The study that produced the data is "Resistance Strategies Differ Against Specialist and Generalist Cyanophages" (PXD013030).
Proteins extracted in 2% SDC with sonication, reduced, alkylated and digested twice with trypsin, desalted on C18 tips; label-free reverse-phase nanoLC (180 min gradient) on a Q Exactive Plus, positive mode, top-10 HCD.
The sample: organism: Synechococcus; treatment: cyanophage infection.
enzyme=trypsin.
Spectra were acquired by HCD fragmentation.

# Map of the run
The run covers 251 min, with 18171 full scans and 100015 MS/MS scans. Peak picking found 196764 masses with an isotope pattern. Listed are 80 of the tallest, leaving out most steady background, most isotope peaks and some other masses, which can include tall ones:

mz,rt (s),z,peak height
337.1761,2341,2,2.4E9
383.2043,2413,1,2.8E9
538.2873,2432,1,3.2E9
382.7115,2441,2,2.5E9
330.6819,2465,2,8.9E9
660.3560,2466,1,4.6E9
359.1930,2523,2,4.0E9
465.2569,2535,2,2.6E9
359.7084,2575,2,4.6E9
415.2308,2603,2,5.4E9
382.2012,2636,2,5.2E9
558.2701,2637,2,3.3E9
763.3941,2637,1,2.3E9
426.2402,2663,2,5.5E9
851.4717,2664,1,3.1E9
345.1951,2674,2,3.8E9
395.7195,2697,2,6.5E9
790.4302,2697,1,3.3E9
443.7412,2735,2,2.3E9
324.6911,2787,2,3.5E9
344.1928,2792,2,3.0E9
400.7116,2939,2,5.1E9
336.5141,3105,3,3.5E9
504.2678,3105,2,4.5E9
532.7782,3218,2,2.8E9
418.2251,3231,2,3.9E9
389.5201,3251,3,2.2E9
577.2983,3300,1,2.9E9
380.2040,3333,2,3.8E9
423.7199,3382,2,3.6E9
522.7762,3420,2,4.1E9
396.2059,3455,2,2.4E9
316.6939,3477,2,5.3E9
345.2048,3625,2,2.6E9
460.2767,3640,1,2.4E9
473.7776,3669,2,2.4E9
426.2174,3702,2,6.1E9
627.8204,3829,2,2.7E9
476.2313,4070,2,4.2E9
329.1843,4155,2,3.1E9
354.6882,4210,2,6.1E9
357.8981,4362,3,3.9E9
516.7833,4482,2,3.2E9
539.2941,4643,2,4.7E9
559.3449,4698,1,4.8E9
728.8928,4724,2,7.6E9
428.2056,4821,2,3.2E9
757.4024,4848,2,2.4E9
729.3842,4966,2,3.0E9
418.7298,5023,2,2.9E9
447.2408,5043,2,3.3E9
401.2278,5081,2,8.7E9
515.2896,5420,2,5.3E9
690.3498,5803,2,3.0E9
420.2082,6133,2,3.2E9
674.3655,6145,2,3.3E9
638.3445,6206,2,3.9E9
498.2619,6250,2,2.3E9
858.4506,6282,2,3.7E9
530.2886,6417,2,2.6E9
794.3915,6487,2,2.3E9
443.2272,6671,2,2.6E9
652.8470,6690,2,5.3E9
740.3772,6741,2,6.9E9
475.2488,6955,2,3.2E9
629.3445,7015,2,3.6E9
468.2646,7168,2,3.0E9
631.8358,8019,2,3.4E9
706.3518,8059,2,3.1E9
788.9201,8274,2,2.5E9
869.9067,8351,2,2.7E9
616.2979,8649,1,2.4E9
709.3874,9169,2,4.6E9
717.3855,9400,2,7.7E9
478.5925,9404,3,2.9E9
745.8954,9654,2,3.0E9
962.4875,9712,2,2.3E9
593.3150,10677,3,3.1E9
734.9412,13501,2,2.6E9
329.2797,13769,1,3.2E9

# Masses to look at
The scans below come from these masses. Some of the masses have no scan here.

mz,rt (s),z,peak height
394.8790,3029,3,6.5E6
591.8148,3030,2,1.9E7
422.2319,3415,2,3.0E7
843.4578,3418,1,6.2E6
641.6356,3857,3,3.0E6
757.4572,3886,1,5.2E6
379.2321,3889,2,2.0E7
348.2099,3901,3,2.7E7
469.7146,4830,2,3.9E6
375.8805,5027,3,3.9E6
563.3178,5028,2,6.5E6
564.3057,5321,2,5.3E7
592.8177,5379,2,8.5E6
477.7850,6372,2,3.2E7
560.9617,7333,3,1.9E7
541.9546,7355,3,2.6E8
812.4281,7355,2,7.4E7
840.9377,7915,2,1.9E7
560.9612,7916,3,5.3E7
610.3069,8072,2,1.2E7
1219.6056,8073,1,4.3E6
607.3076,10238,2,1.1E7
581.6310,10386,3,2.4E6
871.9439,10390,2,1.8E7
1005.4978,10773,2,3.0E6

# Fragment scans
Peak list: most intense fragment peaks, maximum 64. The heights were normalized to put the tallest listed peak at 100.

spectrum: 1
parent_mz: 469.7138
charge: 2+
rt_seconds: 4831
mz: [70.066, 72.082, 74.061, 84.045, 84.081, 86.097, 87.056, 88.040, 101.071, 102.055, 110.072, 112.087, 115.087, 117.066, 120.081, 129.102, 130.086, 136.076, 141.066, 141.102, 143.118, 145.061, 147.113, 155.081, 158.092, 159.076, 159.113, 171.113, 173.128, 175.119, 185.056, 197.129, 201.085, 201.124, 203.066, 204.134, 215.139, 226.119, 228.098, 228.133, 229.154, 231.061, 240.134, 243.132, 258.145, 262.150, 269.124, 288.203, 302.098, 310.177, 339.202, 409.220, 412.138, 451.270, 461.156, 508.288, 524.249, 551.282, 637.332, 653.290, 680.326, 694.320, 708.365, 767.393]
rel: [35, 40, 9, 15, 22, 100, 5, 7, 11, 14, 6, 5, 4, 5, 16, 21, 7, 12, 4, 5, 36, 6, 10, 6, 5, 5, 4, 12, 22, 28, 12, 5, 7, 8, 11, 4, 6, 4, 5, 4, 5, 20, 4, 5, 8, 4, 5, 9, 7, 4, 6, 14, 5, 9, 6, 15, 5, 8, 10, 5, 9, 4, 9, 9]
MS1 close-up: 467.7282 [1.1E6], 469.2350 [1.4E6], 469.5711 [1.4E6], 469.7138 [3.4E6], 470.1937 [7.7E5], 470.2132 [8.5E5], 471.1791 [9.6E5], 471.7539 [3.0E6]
Hits:
1. DDAEVFSR | near certain, 99%
Labelled peaks:
immonium V 72.082
immonium E-H2O 84.045
a1 88.040
immonium E 102.055
immonium R-NH3 112.087
immonium F 120.081
y1-NH3 158.092
y1 175.119
a2 203.066
b2 231.061
y2 262.150
b3 302.098
y3 409.220
y4 508.288
y5 637.332
y6 708.365

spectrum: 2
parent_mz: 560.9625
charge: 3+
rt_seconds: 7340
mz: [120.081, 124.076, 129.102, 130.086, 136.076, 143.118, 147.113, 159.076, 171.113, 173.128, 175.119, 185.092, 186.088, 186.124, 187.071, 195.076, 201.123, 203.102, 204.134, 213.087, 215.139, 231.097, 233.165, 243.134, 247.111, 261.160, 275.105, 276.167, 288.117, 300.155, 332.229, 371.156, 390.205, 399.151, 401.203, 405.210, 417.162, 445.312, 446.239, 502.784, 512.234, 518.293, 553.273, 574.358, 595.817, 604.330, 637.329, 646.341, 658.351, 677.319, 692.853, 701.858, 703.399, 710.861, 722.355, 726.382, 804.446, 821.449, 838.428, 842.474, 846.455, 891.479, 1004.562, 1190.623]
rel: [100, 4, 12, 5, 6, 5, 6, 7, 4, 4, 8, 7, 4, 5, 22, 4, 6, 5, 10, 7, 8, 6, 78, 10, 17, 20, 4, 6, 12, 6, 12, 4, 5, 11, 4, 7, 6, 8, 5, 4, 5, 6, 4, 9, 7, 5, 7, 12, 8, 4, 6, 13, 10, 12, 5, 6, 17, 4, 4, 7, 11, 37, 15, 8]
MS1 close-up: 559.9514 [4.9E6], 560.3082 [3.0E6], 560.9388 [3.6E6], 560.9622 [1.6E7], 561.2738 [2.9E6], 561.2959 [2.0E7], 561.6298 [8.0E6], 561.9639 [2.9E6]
Hits:
1. FLETGELSTEELK[+57.0215]K | likely, 75%
Labelled peaks:
immonium F 120.081
y1-H2O 129.102
y1-NH3 130.086
y1 147.113
internal TG 159.076
internal LS-CO 173.128
internal GE 187.071
internal LS 201.123
internal ET-CO 203.102
internal ET-H2O 213.087
internal LE-CO 215.139
internal ET 231.097
a2 233.165
internal LE 243.134
b2 261.160
internal ETG 288.117
internal GEL 300.155
y2 332.229
b3 390.205
internal LETG 401.203
internal ETGE 417.162
y3 445.312
y7++ 446.239
y8++ 502.784
y4 574.358
y10++ 595.817
y11++ 646.341
b6 677.319
y12-H2O++ 701.858
y5 703.399
y12++ 710.861
y6 804.446
y7 891.479
y8 1004.562
y10 1190.623

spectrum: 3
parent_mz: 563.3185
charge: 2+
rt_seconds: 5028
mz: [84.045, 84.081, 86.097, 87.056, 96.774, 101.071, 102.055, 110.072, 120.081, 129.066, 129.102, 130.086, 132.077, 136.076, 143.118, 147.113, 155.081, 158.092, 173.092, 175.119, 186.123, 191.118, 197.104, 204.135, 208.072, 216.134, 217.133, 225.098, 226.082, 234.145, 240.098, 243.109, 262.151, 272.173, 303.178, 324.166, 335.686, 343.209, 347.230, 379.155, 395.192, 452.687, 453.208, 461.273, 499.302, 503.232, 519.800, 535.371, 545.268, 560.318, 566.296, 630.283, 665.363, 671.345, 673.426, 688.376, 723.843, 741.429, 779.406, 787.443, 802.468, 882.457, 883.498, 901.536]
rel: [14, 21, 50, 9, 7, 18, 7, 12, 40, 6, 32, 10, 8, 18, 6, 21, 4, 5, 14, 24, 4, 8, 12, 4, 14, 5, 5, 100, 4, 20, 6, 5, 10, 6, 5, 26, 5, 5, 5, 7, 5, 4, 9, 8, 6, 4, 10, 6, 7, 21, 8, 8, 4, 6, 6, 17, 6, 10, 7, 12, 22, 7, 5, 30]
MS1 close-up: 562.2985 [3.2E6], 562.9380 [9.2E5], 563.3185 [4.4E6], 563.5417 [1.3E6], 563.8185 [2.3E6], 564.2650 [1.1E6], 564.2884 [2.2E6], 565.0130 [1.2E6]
Hits:
1. SHVEIVNLSK | near certain, 99%
Labelled peaks:
immonium E-H2O 84.045
immonium K-NH3 84.081
immonium L/I 86.097
immonium N 87.056
immonium E 102.055
immonium H 110.072
y1-H2O 129.102
y1-NH3 130.086
y1 147.113
a2 197.104
y2-H2O 216.134
b2 225.098
y2 234.145
b3 324.166
y3 347.230
b4 453.208
y4 461.273
y9++ 519.800
b5 566.296
b6 665.363
y6 673.426
b7 779.406
y7 802.468
y8 901.536

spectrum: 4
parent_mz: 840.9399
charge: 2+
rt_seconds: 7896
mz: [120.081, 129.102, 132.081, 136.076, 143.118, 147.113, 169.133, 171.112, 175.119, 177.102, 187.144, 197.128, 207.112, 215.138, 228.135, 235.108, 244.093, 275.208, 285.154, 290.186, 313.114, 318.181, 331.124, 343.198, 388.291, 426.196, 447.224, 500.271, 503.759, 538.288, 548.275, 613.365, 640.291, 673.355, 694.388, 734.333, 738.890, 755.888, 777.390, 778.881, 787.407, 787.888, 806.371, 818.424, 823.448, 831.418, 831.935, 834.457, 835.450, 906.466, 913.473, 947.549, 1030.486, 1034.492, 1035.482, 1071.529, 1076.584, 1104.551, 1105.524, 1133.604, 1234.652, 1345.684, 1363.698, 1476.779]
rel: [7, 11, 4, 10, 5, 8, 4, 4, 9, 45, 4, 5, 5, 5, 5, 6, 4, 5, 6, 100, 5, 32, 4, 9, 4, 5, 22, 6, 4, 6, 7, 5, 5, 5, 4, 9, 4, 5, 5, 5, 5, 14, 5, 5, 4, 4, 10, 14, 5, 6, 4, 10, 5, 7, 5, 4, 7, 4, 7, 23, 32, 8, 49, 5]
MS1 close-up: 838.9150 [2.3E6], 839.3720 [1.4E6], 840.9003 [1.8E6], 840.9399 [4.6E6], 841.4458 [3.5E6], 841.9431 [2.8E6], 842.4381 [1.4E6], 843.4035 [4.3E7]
Hits:
1. [+57.0215]-FLETGELSTEELKK | very likely, 85%
Labelled peaks:
immonium F 120.081
y1-H2O 129.102
y1 147.113
a1 177.102
y2 275.208
a2 290.186
b2 318.181
y3 388.291
b3 447.224
internal EELK 500.271
b4 548.275
b6 734.333
y13++ 738.890
p-H2O++ 831.935
y7 834.457
y8 947.549
y9 1076.584
y10 1133.604
y11 1234.652
y12-H2O 1345.684
y12 1363.698
y13 1476.779

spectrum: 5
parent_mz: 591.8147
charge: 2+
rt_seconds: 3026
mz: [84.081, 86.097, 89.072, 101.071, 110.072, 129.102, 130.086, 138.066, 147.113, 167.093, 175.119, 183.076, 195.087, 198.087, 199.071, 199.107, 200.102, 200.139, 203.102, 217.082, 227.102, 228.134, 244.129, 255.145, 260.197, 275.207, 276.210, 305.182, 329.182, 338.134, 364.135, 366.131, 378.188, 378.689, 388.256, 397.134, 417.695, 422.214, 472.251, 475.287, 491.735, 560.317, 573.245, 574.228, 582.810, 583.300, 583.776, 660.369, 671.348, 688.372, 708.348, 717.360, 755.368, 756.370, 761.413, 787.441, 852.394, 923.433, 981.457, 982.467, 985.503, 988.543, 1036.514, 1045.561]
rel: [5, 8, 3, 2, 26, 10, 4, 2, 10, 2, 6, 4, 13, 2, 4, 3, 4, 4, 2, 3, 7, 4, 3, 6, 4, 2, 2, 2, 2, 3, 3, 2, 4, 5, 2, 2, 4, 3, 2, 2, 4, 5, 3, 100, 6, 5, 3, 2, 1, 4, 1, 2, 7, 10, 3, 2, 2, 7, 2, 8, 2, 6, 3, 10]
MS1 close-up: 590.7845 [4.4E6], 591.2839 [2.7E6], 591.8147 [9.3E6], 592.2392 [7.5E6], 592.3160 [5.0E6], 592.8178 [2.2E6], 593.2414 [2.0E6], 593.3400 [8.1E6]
Hits:
1. HGGGLTGQSGAIK | near certain, 99%
Labelled peaks:
immonium K-NH3 84.081
immonium L/I 86.097
immonium Q 101.071
immonium H 110.072
y1-H2O 129.102
y1-NH3 130.086
y1 147.113
a2 167.093
b2 195.087
internal GGL 228.134
y2 260.197
internal GGLT 329.182
y4 388.256
b10-H2O++ 417.695
b5 422.214
y5 475.287
p-H2O++ 582.810
p-NH3++ 583.300
y7 660.369
b8 708.348
y8 761.413
b10 852.394
b11 923.433
y11 988.543
b12 1036.514
y12 1045.561

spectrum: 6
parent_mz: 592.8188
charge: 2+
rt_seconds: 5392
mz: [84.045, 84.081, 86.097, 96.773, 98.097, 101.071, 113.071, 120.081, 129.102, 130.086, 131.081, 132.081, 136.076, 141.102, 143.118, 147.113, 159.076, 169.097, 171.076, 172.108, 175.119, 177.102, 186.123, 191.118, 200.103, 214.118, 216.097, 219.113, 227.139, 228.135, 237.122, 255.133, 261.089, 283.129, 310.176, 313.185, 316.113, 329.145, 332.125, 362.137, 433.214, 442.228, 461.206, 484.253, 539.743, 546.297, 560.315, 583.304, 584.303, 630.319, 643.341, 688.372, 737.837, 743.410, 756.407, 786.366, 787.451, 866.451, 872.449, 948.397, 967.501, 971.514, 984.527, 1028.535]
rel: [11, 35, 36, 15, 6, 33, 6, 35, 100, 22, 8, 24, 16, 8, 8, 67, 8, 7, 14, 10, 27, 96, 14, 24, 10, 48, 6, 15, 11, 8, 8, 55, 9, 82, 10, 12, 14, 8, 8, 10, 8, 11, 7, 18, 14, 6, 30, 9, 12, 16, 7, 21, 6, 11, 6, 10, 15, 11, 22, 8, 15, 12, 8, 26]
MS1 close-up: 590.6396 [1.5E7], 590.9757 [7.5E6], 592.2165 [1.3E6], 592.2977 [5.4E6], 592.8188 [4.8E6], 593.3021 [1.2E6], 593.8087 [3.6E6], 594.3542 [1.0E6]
Hits:
1. [+57.0215]-VGVEIQETPR | very likely, 85%
Labelled peaks:
immonium E-H2O 84.045
immonium L/I 86.097
immonium Q 101.071
a1 129.102
y1 175.119
a2 186.123
b2 214.118
b3 313.185
b4 442.228
y4-H2O 484.253
p-NH3++ 584.303
y5 630.319
y6 743.410
y7 872.449
y8 971.514
y9 1028.535

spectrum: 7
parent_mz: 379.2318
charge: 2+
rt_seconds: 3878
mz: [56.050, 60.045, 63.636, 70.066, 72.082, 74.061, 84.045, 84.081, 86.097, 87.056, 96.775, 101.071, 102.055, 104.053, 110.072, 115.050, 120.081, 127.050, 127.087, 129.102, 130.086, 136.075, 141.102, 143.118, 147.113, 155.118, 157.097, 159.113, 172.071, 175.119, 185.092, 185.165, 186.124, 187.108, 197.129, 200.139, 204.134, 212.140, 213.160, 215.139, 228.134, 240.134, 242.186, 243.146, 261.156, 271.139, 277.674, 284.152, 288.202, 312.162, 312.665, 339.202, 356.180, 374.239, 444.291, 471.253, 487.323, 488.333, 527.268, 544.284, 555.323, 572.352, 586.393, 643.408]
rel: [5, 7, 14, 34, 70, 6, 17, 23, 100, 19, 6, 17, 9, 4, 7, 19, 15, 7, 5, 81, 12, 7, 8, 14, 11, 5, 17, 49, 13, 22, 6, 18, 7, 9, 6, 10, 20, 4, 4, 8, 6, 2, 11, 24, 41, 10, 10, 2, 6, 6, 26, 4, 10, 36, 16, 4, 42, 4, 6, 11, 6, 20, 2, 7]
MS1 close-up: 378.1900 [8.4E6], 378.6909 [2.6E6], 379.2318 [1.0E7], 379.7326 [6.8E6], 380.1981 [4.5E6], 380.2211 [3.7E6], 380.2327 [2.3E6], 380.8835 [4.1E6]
Hits:
1. GGGVILGGK | near certain, 99%
Labelled peaks:
immonium V 72.082
immonium K-NH3 84.081
immonium L/I 86.097
a2 87.056
b2 115.050
y1-H2O 129.102
y1-NH3 130.086
y1 147.113
b3 172.071
y2-H2O 186.124
y2-NH3 187.108
y2 204.134
internal LGG 228.134
y3-H2O 243.146
y3 261.156
b4 271.139
y4 374.239
y5 487.323
y6 586.393
y7 643.408

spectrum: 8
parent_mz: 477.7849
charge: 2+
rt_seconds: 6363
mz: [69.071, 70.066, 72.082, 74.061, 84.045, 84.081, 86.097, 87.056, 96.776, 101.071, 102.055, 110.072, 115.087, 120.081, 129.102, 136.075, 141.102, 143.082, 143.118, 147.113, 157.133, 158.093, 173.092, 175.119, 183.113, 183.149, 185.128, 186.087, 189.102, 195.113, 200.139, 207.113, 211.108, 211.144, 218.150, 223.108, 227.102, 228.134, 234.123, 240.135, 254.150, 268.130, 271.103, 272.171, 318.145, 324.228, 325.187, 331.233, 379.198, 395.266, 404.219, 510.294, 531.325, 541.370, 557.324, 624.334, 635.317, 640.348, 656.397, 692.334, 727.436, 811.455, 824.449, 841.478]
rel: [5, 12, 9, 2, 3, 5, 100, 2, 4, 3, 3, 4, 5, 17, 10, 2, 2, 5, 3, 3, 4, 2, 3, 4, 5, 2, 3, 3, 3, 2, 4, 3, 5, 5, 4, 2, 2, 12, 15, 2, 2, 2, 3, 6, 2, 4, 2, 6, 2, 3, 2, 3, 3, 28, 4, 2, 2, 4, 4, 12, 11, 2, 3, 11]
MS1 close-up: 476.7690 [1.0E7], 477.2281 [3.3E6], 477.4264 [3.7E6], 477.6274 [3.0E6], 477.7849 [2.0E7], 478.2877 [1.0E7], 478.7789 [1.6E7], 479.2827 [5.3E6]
Hits:
1. INADPLLAK | near certain, 99%
Labelled peaks:
immonium P 70.066
immonium K-NH3 84.081
immonium L/I 86.097
immonium N 87.056
y1-H2O 129.102
y1 147.113
internal LA-CO 157.133
internal NA-CO 158.093
internal PL-CO 183.149
internal LA 185.128
internal NA 186.087
a2 200.139
b2-NH3 211.108
internal PL 211.144
y2 218.150
b2 228.134
internal PLL 324.228
y3 331.233
internal PLLA 395.266
y5 541.370
b6 624.334
y6 656.397
y7 727.436
y8-NH3 824.449
y8 841.478

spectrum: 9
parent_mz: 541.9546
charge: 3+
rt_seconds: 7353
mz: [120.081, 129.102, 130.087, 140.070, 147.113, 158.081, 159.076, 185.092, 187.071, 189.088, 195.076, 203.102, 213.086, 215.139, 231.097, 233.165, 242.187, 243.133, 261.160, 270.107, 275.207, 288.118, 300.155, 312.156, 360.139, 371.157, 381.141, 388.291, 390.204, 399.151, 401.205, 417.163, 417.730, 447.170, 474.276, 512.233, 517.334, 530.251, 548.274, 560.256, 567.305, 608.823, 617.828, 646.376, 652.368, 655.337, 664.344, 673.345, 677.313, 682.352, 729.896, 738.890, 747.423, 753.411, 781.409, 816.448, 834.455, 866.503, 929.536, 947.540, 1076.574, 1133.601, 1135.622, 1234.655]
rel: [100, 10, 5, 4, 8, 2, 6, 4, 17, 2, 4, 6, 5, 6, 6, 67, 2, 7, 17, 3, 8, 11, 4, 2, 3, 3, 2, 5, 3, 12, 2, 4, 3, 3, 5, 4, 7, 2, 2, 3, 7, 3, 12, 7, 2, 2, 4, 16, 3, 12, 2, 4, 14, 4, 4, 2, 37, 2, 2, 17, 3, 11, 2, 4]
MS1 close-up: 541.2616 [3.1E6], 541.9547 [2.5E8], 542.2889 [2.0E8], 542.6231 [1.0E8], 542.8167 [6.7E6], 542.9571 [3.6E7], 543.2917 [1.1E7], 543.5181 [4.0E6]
Against scan 4, the neutral mass is about 57.02 Da lighter. Shared peaks include that scan's y2, y3, y7, y8, y9, y10, y11 and y13++. Moved by the same mass: scan 4's b2 to 261.160, b3 to 390.204, b6 to 677.313.
Hits:
1. FLETGELSTEELKK | near certain, 99%
Labelled peaks:
immonium F 120.081
y1-H2O 129.102
y1-NH3 130.087
y1 147.113
internal TG 159.076
internal GE 187.071
internal ST 189.088
internal ET-CO 203.102
internal ET-H2O 213.086
internal LE-CO 215.139
internal ET 231.097
a2 233.165
internal LK 242.187
internal LE 243.133
b2 261.160
internal ETG-H2O 270.107
y2 275.207
internal ETG 288.118
internal GEL 300.155
internal TEE 360.139
y3 388.291
b3 390.204
internal LETG 401.205
internal ETGE 417.163
y7++ 417.730
internal STEE 447.170
y8++ 474.276
y4 517.334
b5 548.274
y10++ 567.305
y11-H2O++ 608.823
y11++ 617.828
y5 646.376
y12-H2O++ 673.345
b6 677.313
y12++ 682.352
y13++ 738.890
y6 747.423
y7-H2O 816.448
y7 834.455
y8-H2O 929.536
y8 947.540
y9 1076.574
y10 1133.601
y11 1234.655

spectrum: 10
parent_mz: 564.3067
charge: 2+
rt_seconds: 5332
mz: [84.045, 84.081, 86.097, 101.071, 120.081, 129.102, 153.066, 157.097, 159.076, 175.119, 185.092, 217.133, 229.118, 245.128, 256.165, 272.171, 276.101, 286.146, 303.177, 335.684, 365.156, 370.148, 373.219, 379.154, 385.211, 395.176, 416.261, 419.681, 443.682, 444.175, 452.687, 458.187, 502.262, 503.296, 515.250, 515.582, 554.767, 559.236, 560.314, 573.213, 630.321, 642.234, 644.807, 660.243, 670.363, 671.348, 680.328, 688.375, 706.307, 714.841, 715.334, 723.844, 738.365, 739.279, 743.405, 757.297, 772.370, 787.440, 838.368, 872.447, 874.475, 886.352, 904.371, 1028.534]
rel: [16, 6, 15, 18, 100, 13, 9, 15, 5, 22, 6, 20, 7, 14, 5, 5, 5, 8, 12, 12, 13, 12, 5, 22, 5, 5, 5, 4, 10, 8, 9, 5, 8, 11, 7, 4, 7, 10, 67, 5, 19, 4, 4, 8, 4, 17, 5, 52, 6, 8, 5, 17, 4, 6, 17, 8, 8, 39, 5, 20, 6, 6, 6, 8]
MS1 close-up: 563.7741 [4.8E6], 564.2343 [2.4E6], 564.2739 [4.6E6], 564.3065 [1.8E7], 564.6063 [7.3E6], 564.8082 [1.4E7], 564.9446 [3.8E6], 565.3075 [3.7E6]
Relative to scan 6, this peptide measures about 57.02 Da lighter. Shared peaks include that scan's y1, y5, y6, y7 and y9. Shifted by that mass: that scan's b2 to 157.097, b3 to 256.165, b4 to 385.211.
Hits:
1. VGVEIQETPR | near certain, 99%
Labelled peaks:
immonium E-H2O 84.045
immonium L/I 86.097
immonium Q 101.071
a2 129.102
b2 157.097
y1 175.119
b3 256.165
y2 272.171
y3 373.219
b4 385.211
y4 502.262
y5 630.321
b7-NH3 738.365
y6 743.405
y7 872.447
y9 1028.534

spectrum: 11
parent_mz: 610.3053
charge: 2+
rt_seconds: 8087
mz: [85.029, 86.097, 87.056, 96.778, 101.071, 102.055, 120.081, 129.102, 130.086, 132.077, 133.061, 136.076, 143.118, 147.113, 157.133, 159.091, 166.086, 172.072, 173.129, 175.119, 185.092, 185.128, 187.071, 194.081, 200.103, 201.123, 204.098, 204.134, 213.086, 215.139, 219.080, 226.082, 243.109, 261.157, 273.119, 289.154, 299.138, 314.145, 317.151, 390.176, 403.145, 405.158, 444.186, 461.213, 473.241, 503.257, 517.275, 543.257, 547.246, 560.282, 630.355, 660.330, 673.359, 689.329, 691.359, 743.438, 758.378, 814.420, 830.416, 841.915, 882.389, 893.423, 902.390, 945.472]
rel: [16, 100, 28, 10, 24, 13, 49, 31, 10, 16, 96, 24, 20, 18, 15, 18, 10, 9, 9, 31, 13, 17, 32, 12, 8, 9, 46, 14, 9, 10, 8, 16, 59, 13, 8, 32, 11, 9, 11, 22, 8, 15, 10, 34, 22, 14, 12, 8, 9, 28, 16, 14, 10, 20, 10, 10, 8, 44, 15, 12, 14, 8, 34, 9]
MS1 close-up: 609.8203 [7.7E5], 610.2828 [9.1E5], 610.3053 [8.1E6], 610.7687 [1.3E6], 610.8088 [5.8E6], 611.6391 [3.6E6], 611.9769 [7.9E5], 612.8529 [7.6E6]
Hits:
1. NQFAVLTNGAAN | near certain, 99%
Labelled peaks:
immonium L/I 86.097
a1 87.056
immonium Q 101.071
immonium F 120.081
y1 133.061
internal NG 172.072
y2-NH3 187.071
internal GAA 200.103
y2 204.098
internal LT 215.139
b2-NH3 226.082
b2 243.109
internal TNG 273.119
y4-H2O 314.145
b3 390.176
b4-NH3 444.186
b4 461.213
b5-NH3 543.257
y6 547.246
b5 560.282
y7 660.330
b6 673.359
b9 945.472

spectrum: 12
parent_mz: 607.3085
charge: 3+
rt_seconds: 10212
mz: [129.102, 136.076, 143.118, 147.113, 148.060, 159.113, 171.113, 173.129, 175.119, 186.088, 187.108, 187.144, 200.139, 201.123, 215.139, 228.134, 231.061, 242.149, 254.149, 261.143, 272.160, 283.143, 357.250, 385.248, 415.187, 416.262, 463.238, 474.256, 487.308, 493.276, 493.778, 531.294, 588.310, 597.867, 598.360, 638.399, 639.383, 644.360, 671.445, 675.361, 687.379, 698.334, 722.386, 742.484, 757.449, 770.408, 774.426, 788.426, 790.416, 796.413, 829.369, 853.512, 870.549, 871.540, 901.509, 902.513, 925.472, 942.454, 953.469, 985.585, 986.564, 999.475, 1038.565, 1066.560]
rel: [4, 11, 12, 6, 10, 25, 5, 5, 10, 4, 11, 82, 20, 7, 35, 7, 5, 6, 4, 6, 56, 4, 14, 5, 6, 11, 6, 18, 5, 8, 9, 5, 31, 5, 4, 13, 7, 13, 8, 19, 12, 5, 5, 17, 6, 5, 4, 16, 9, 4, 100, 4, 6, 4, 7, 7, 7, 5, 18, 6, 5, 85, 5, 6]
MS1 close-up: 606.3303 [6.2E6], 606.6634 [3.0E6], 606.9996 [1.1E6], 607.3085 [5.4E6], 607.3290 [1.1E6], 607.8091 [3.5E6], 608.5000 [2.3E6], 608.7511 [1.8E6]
Hits:
1. FEAGTPAIGEAVGMGAAIR picked at isotope +2 | toss-up, 55%
Labelled peaks:
y1 175.119
y5 487.308
y7 675.361
y8 774.426

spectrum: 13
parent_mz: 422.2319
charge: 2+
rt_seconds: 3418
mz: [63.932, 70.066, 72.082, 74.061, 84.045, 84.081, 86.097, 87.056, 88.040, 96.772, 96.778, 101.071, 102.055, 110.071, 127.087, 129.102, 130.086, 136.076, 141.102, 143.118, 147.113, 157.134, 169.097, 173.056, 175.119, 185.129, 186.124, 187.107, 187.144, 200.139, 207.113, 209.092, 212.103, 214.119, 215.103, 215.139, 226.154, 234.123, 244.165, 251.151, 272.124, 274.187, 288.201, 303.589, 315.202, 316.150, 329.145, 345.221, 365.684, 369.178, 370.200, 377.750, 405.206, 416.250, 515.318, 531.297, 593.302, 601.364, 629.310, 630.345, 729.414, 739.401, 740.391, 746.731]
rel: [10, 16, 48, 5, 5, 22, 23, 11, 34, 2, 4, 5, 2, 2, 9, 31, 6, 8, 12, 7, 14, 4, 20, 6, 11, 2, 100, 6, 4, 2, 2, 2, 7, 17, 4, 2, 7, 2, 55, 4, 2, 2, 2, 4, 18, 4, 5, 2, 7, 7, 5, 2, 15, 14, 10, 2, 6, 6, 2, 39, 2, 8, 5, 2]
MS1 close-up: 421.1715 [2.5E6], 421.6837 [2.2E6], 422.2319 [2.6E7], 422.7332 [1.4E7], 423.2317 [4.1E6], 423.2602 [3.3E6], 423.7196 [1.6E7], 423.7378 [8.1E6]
Hits:
1. NVDVTAPK | near certain, 99%
Labelled peaks:
immonium P 70.066
immonium V 72.082
immonium T 74.061
immonium K-NH3 84.081
a1 87.056
immonium D 88.040
y1-H2O 129.102
y1-NH3 130.086
internal AP-CO 141.102
y1 147.113
internal AP 169.097
a2 186.124
internal VD-CO 187.107
b2 214.119
internal VD 215.103
y2-H2O 226.154
y2 244.165
y3 315.202
internal DVT 316.150
b3 329.145
y4 416.250
y5 515.318
y6 630.345
y7 729.414

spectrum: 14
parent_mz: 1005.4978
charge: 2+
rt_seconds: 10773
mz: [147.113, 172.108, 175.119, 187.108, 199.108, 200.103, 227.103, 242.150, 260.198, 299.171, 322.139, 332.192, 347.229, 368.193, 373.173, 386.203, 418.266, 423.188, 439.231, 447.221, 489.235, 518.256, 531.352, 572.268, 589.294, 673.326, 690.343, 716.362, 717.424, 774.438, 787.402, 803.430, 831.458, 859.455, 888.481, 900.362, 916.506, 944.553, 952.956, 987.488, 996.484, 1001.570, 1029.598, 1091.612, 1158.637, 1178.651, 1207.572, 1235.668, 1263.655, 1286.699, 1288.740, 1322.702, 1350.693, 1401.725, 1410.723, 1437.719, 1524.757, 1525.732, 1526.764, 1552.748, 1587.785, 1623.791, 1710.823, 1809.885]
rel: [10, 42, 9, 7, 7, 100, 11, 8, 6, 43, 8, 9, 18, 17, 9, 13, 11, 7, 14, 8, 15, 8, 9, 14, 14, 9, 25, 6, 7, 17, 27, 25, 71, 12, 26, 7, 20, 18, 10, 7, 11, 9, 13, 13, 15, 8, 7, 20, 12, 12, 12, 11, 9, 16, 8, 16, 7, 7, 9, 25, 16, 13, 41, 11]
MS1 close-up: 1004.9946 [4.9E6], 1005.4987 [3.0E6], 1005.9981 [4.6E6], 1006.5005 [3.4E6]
Hits:
1. TGYTGEDGAELLLTAADGQK | very likely, 90%
Labelled peaks:
y1 147.113
b3 322.139
y3 332.192
b4 423.188
y4 447.221
y5 518.256
y6-NH3 572.268
y6 589.294
y7 690.343
y8 803.430
y9 916.506
p-H2O++ 996.484
y10 1029.598
y11 1158.637
y13 1286.699
y14 1401.725
y16 1587.785

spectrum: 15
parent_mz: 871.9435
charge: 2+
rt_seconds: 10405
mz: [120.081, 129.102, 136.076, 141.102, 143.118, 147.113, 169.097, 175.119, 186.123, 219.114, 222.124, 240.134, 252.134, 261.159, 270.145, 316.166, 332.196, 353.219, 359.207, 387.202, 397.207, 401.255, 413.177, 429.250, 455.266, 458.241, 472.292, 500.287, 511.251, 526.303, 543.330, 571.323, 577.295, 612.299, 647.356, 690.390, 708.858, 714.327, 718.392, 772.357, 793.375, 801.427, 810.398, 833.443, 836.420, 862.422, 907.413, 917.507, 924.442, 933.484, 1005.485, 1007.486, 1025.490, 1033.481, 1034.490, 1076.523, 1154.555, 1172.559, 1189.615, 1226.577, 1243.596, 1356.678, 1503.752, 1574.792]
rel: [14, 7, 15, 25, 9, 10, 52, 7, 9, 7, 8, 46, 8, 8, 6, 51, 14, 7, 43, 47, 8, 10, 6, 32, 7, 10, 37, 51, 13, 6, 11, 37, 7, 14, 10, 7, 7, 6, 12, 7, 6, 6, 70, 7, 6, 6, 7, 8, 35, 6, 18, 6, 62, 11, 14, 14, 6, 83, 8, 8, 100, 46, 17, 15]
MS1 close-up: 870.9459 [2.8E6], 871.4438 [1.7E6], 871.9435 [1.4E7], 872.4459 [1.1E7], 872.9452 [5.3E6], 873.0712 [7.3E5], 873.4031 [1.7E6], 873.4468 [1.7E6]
Hits:
1. APAFLAFTNPTTNSYK | near certain, 99%
Labelled peaks:
immonium F 120.081
y1-H2O 129.102
immonium Y 136.076
a2 141.102
y1 147.113
b2 169.097
internal AF 219.114
b3-H2O 222.124
b3 240.134
internal FL 261.159
internal PAF 316.166
internal AFL 332.196
a4 359.207
b4 387.202
y3 397.207
internal PAFL 429.250
a5 472.292
b5 500.287
y4 511.251
a6 543.330
b6 571.323
y5 612.299
internal PAFLAF 647.356
b7 718.392
y7-NH3 793.375
b8-H2O 801.427
y7 810.398
y15++ 836.420
y8-NH3 907.413
y8 924.442
b9 933.484
y9-H2O 1007.486
y9 1025.490
y10-H2O 1154.555
y10 1172.559
y11-NH3 1226.577
y11 1243.596
y12 1356.678
y13 1503.752
y14 1574.792

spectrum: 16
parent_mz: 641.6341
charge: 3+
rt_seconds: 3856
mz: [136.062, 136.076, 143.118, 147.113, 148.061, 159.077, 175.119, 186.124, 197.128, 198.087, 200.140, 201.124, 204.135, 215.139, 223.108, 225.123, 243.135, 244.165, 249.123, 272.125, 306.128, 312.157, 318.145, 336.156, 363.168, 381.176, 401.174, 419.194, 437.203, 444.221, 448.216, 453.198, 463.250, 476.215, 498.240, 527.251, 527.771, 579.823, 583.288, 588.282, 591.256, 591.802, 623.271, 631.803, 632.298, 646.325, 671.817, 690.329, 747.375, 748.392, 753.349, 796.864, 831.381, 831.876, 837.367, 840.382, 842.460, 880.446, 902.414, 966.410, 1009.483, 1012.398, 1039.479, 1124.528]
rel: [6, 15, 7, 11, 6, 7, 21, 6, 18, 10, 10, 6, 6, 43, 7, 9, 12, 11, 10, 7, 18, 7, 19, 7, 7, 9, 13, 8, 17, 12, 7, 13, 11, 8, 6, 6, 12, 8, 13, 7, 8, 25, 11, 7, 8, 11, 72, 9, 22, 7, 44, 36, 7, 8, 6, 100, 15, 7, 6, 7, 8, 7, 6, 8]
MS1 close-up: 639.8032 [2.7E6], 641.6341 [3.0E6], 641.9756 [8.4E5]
Hits:
1. ELSSYC[+57.0215]QESVRPSHSR picked at isotope +1 | near certain, 99%
Labelled peaks:
immonium Y 136.076
y1 175.119
internal LS 201.124
a2 215.139
b2-H2O 225.123
b2 243.135
b3-H2O 312.157
y8++ 463.250
y9++ 527.771
y10++ 591.802
y11++ 671.817
y12++ 753.349
y13++ 796.864
y14-H2O++ 831.381
y14-NH3++ 831.876
y14++ 840.382

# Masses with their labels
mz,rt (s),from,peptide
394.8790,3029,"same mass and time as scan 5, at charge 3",HGGGLTGQSGAIK
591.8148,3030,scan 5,HGGGLTGQSGAIK
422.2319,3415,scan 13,NVDVTAPK
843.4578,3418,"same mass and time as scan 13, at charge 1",NVDVTAPK
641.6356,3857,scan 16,ELSSYC[+57.0215]QESVRPSHSR picked at isotope +1
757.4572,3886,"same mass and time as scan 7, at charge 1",GGGVILGGK
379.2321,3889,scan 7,GGGVILGGK
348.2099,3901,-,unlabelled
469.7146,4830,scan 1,DDAEVFSR
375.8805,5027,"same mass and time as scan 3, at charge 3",SHVEIVNLSK
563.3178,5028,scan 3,SHVEIVNLSK
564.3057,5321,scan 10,VGVEIQETPR
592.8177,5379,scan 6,[+57.0215]-VGVEIQETPR
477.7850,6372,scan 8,INADPLLAK
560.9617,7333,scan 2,FLETGELSTEELK[+57.0215]K (uncertain)
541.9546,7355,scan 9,FLETGELSTEELKK
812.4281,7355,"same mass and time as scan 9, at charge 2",FLETGELSTEELKK
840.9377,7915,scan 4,[+57.0215]-FLETGELSTEELKK
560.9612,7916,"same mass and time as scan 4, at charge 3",[+57.0215]-FLETGELSTEELKK
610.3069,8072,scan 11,NQFAVLTNGAAN
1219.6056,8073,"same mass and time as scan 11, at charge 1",NQFAVLTNGAAN
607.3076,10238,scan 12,FEAGTPAIGEAVGMGAAIR picked at isotope +2 (uncertain)
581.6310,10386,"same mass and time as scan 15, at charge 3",APAFLAFTNPTTNSYK
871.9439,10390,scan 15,APAFLAFTNPTTNSYK
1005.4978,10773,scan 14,TGYTGEDGAELLLTAADGQK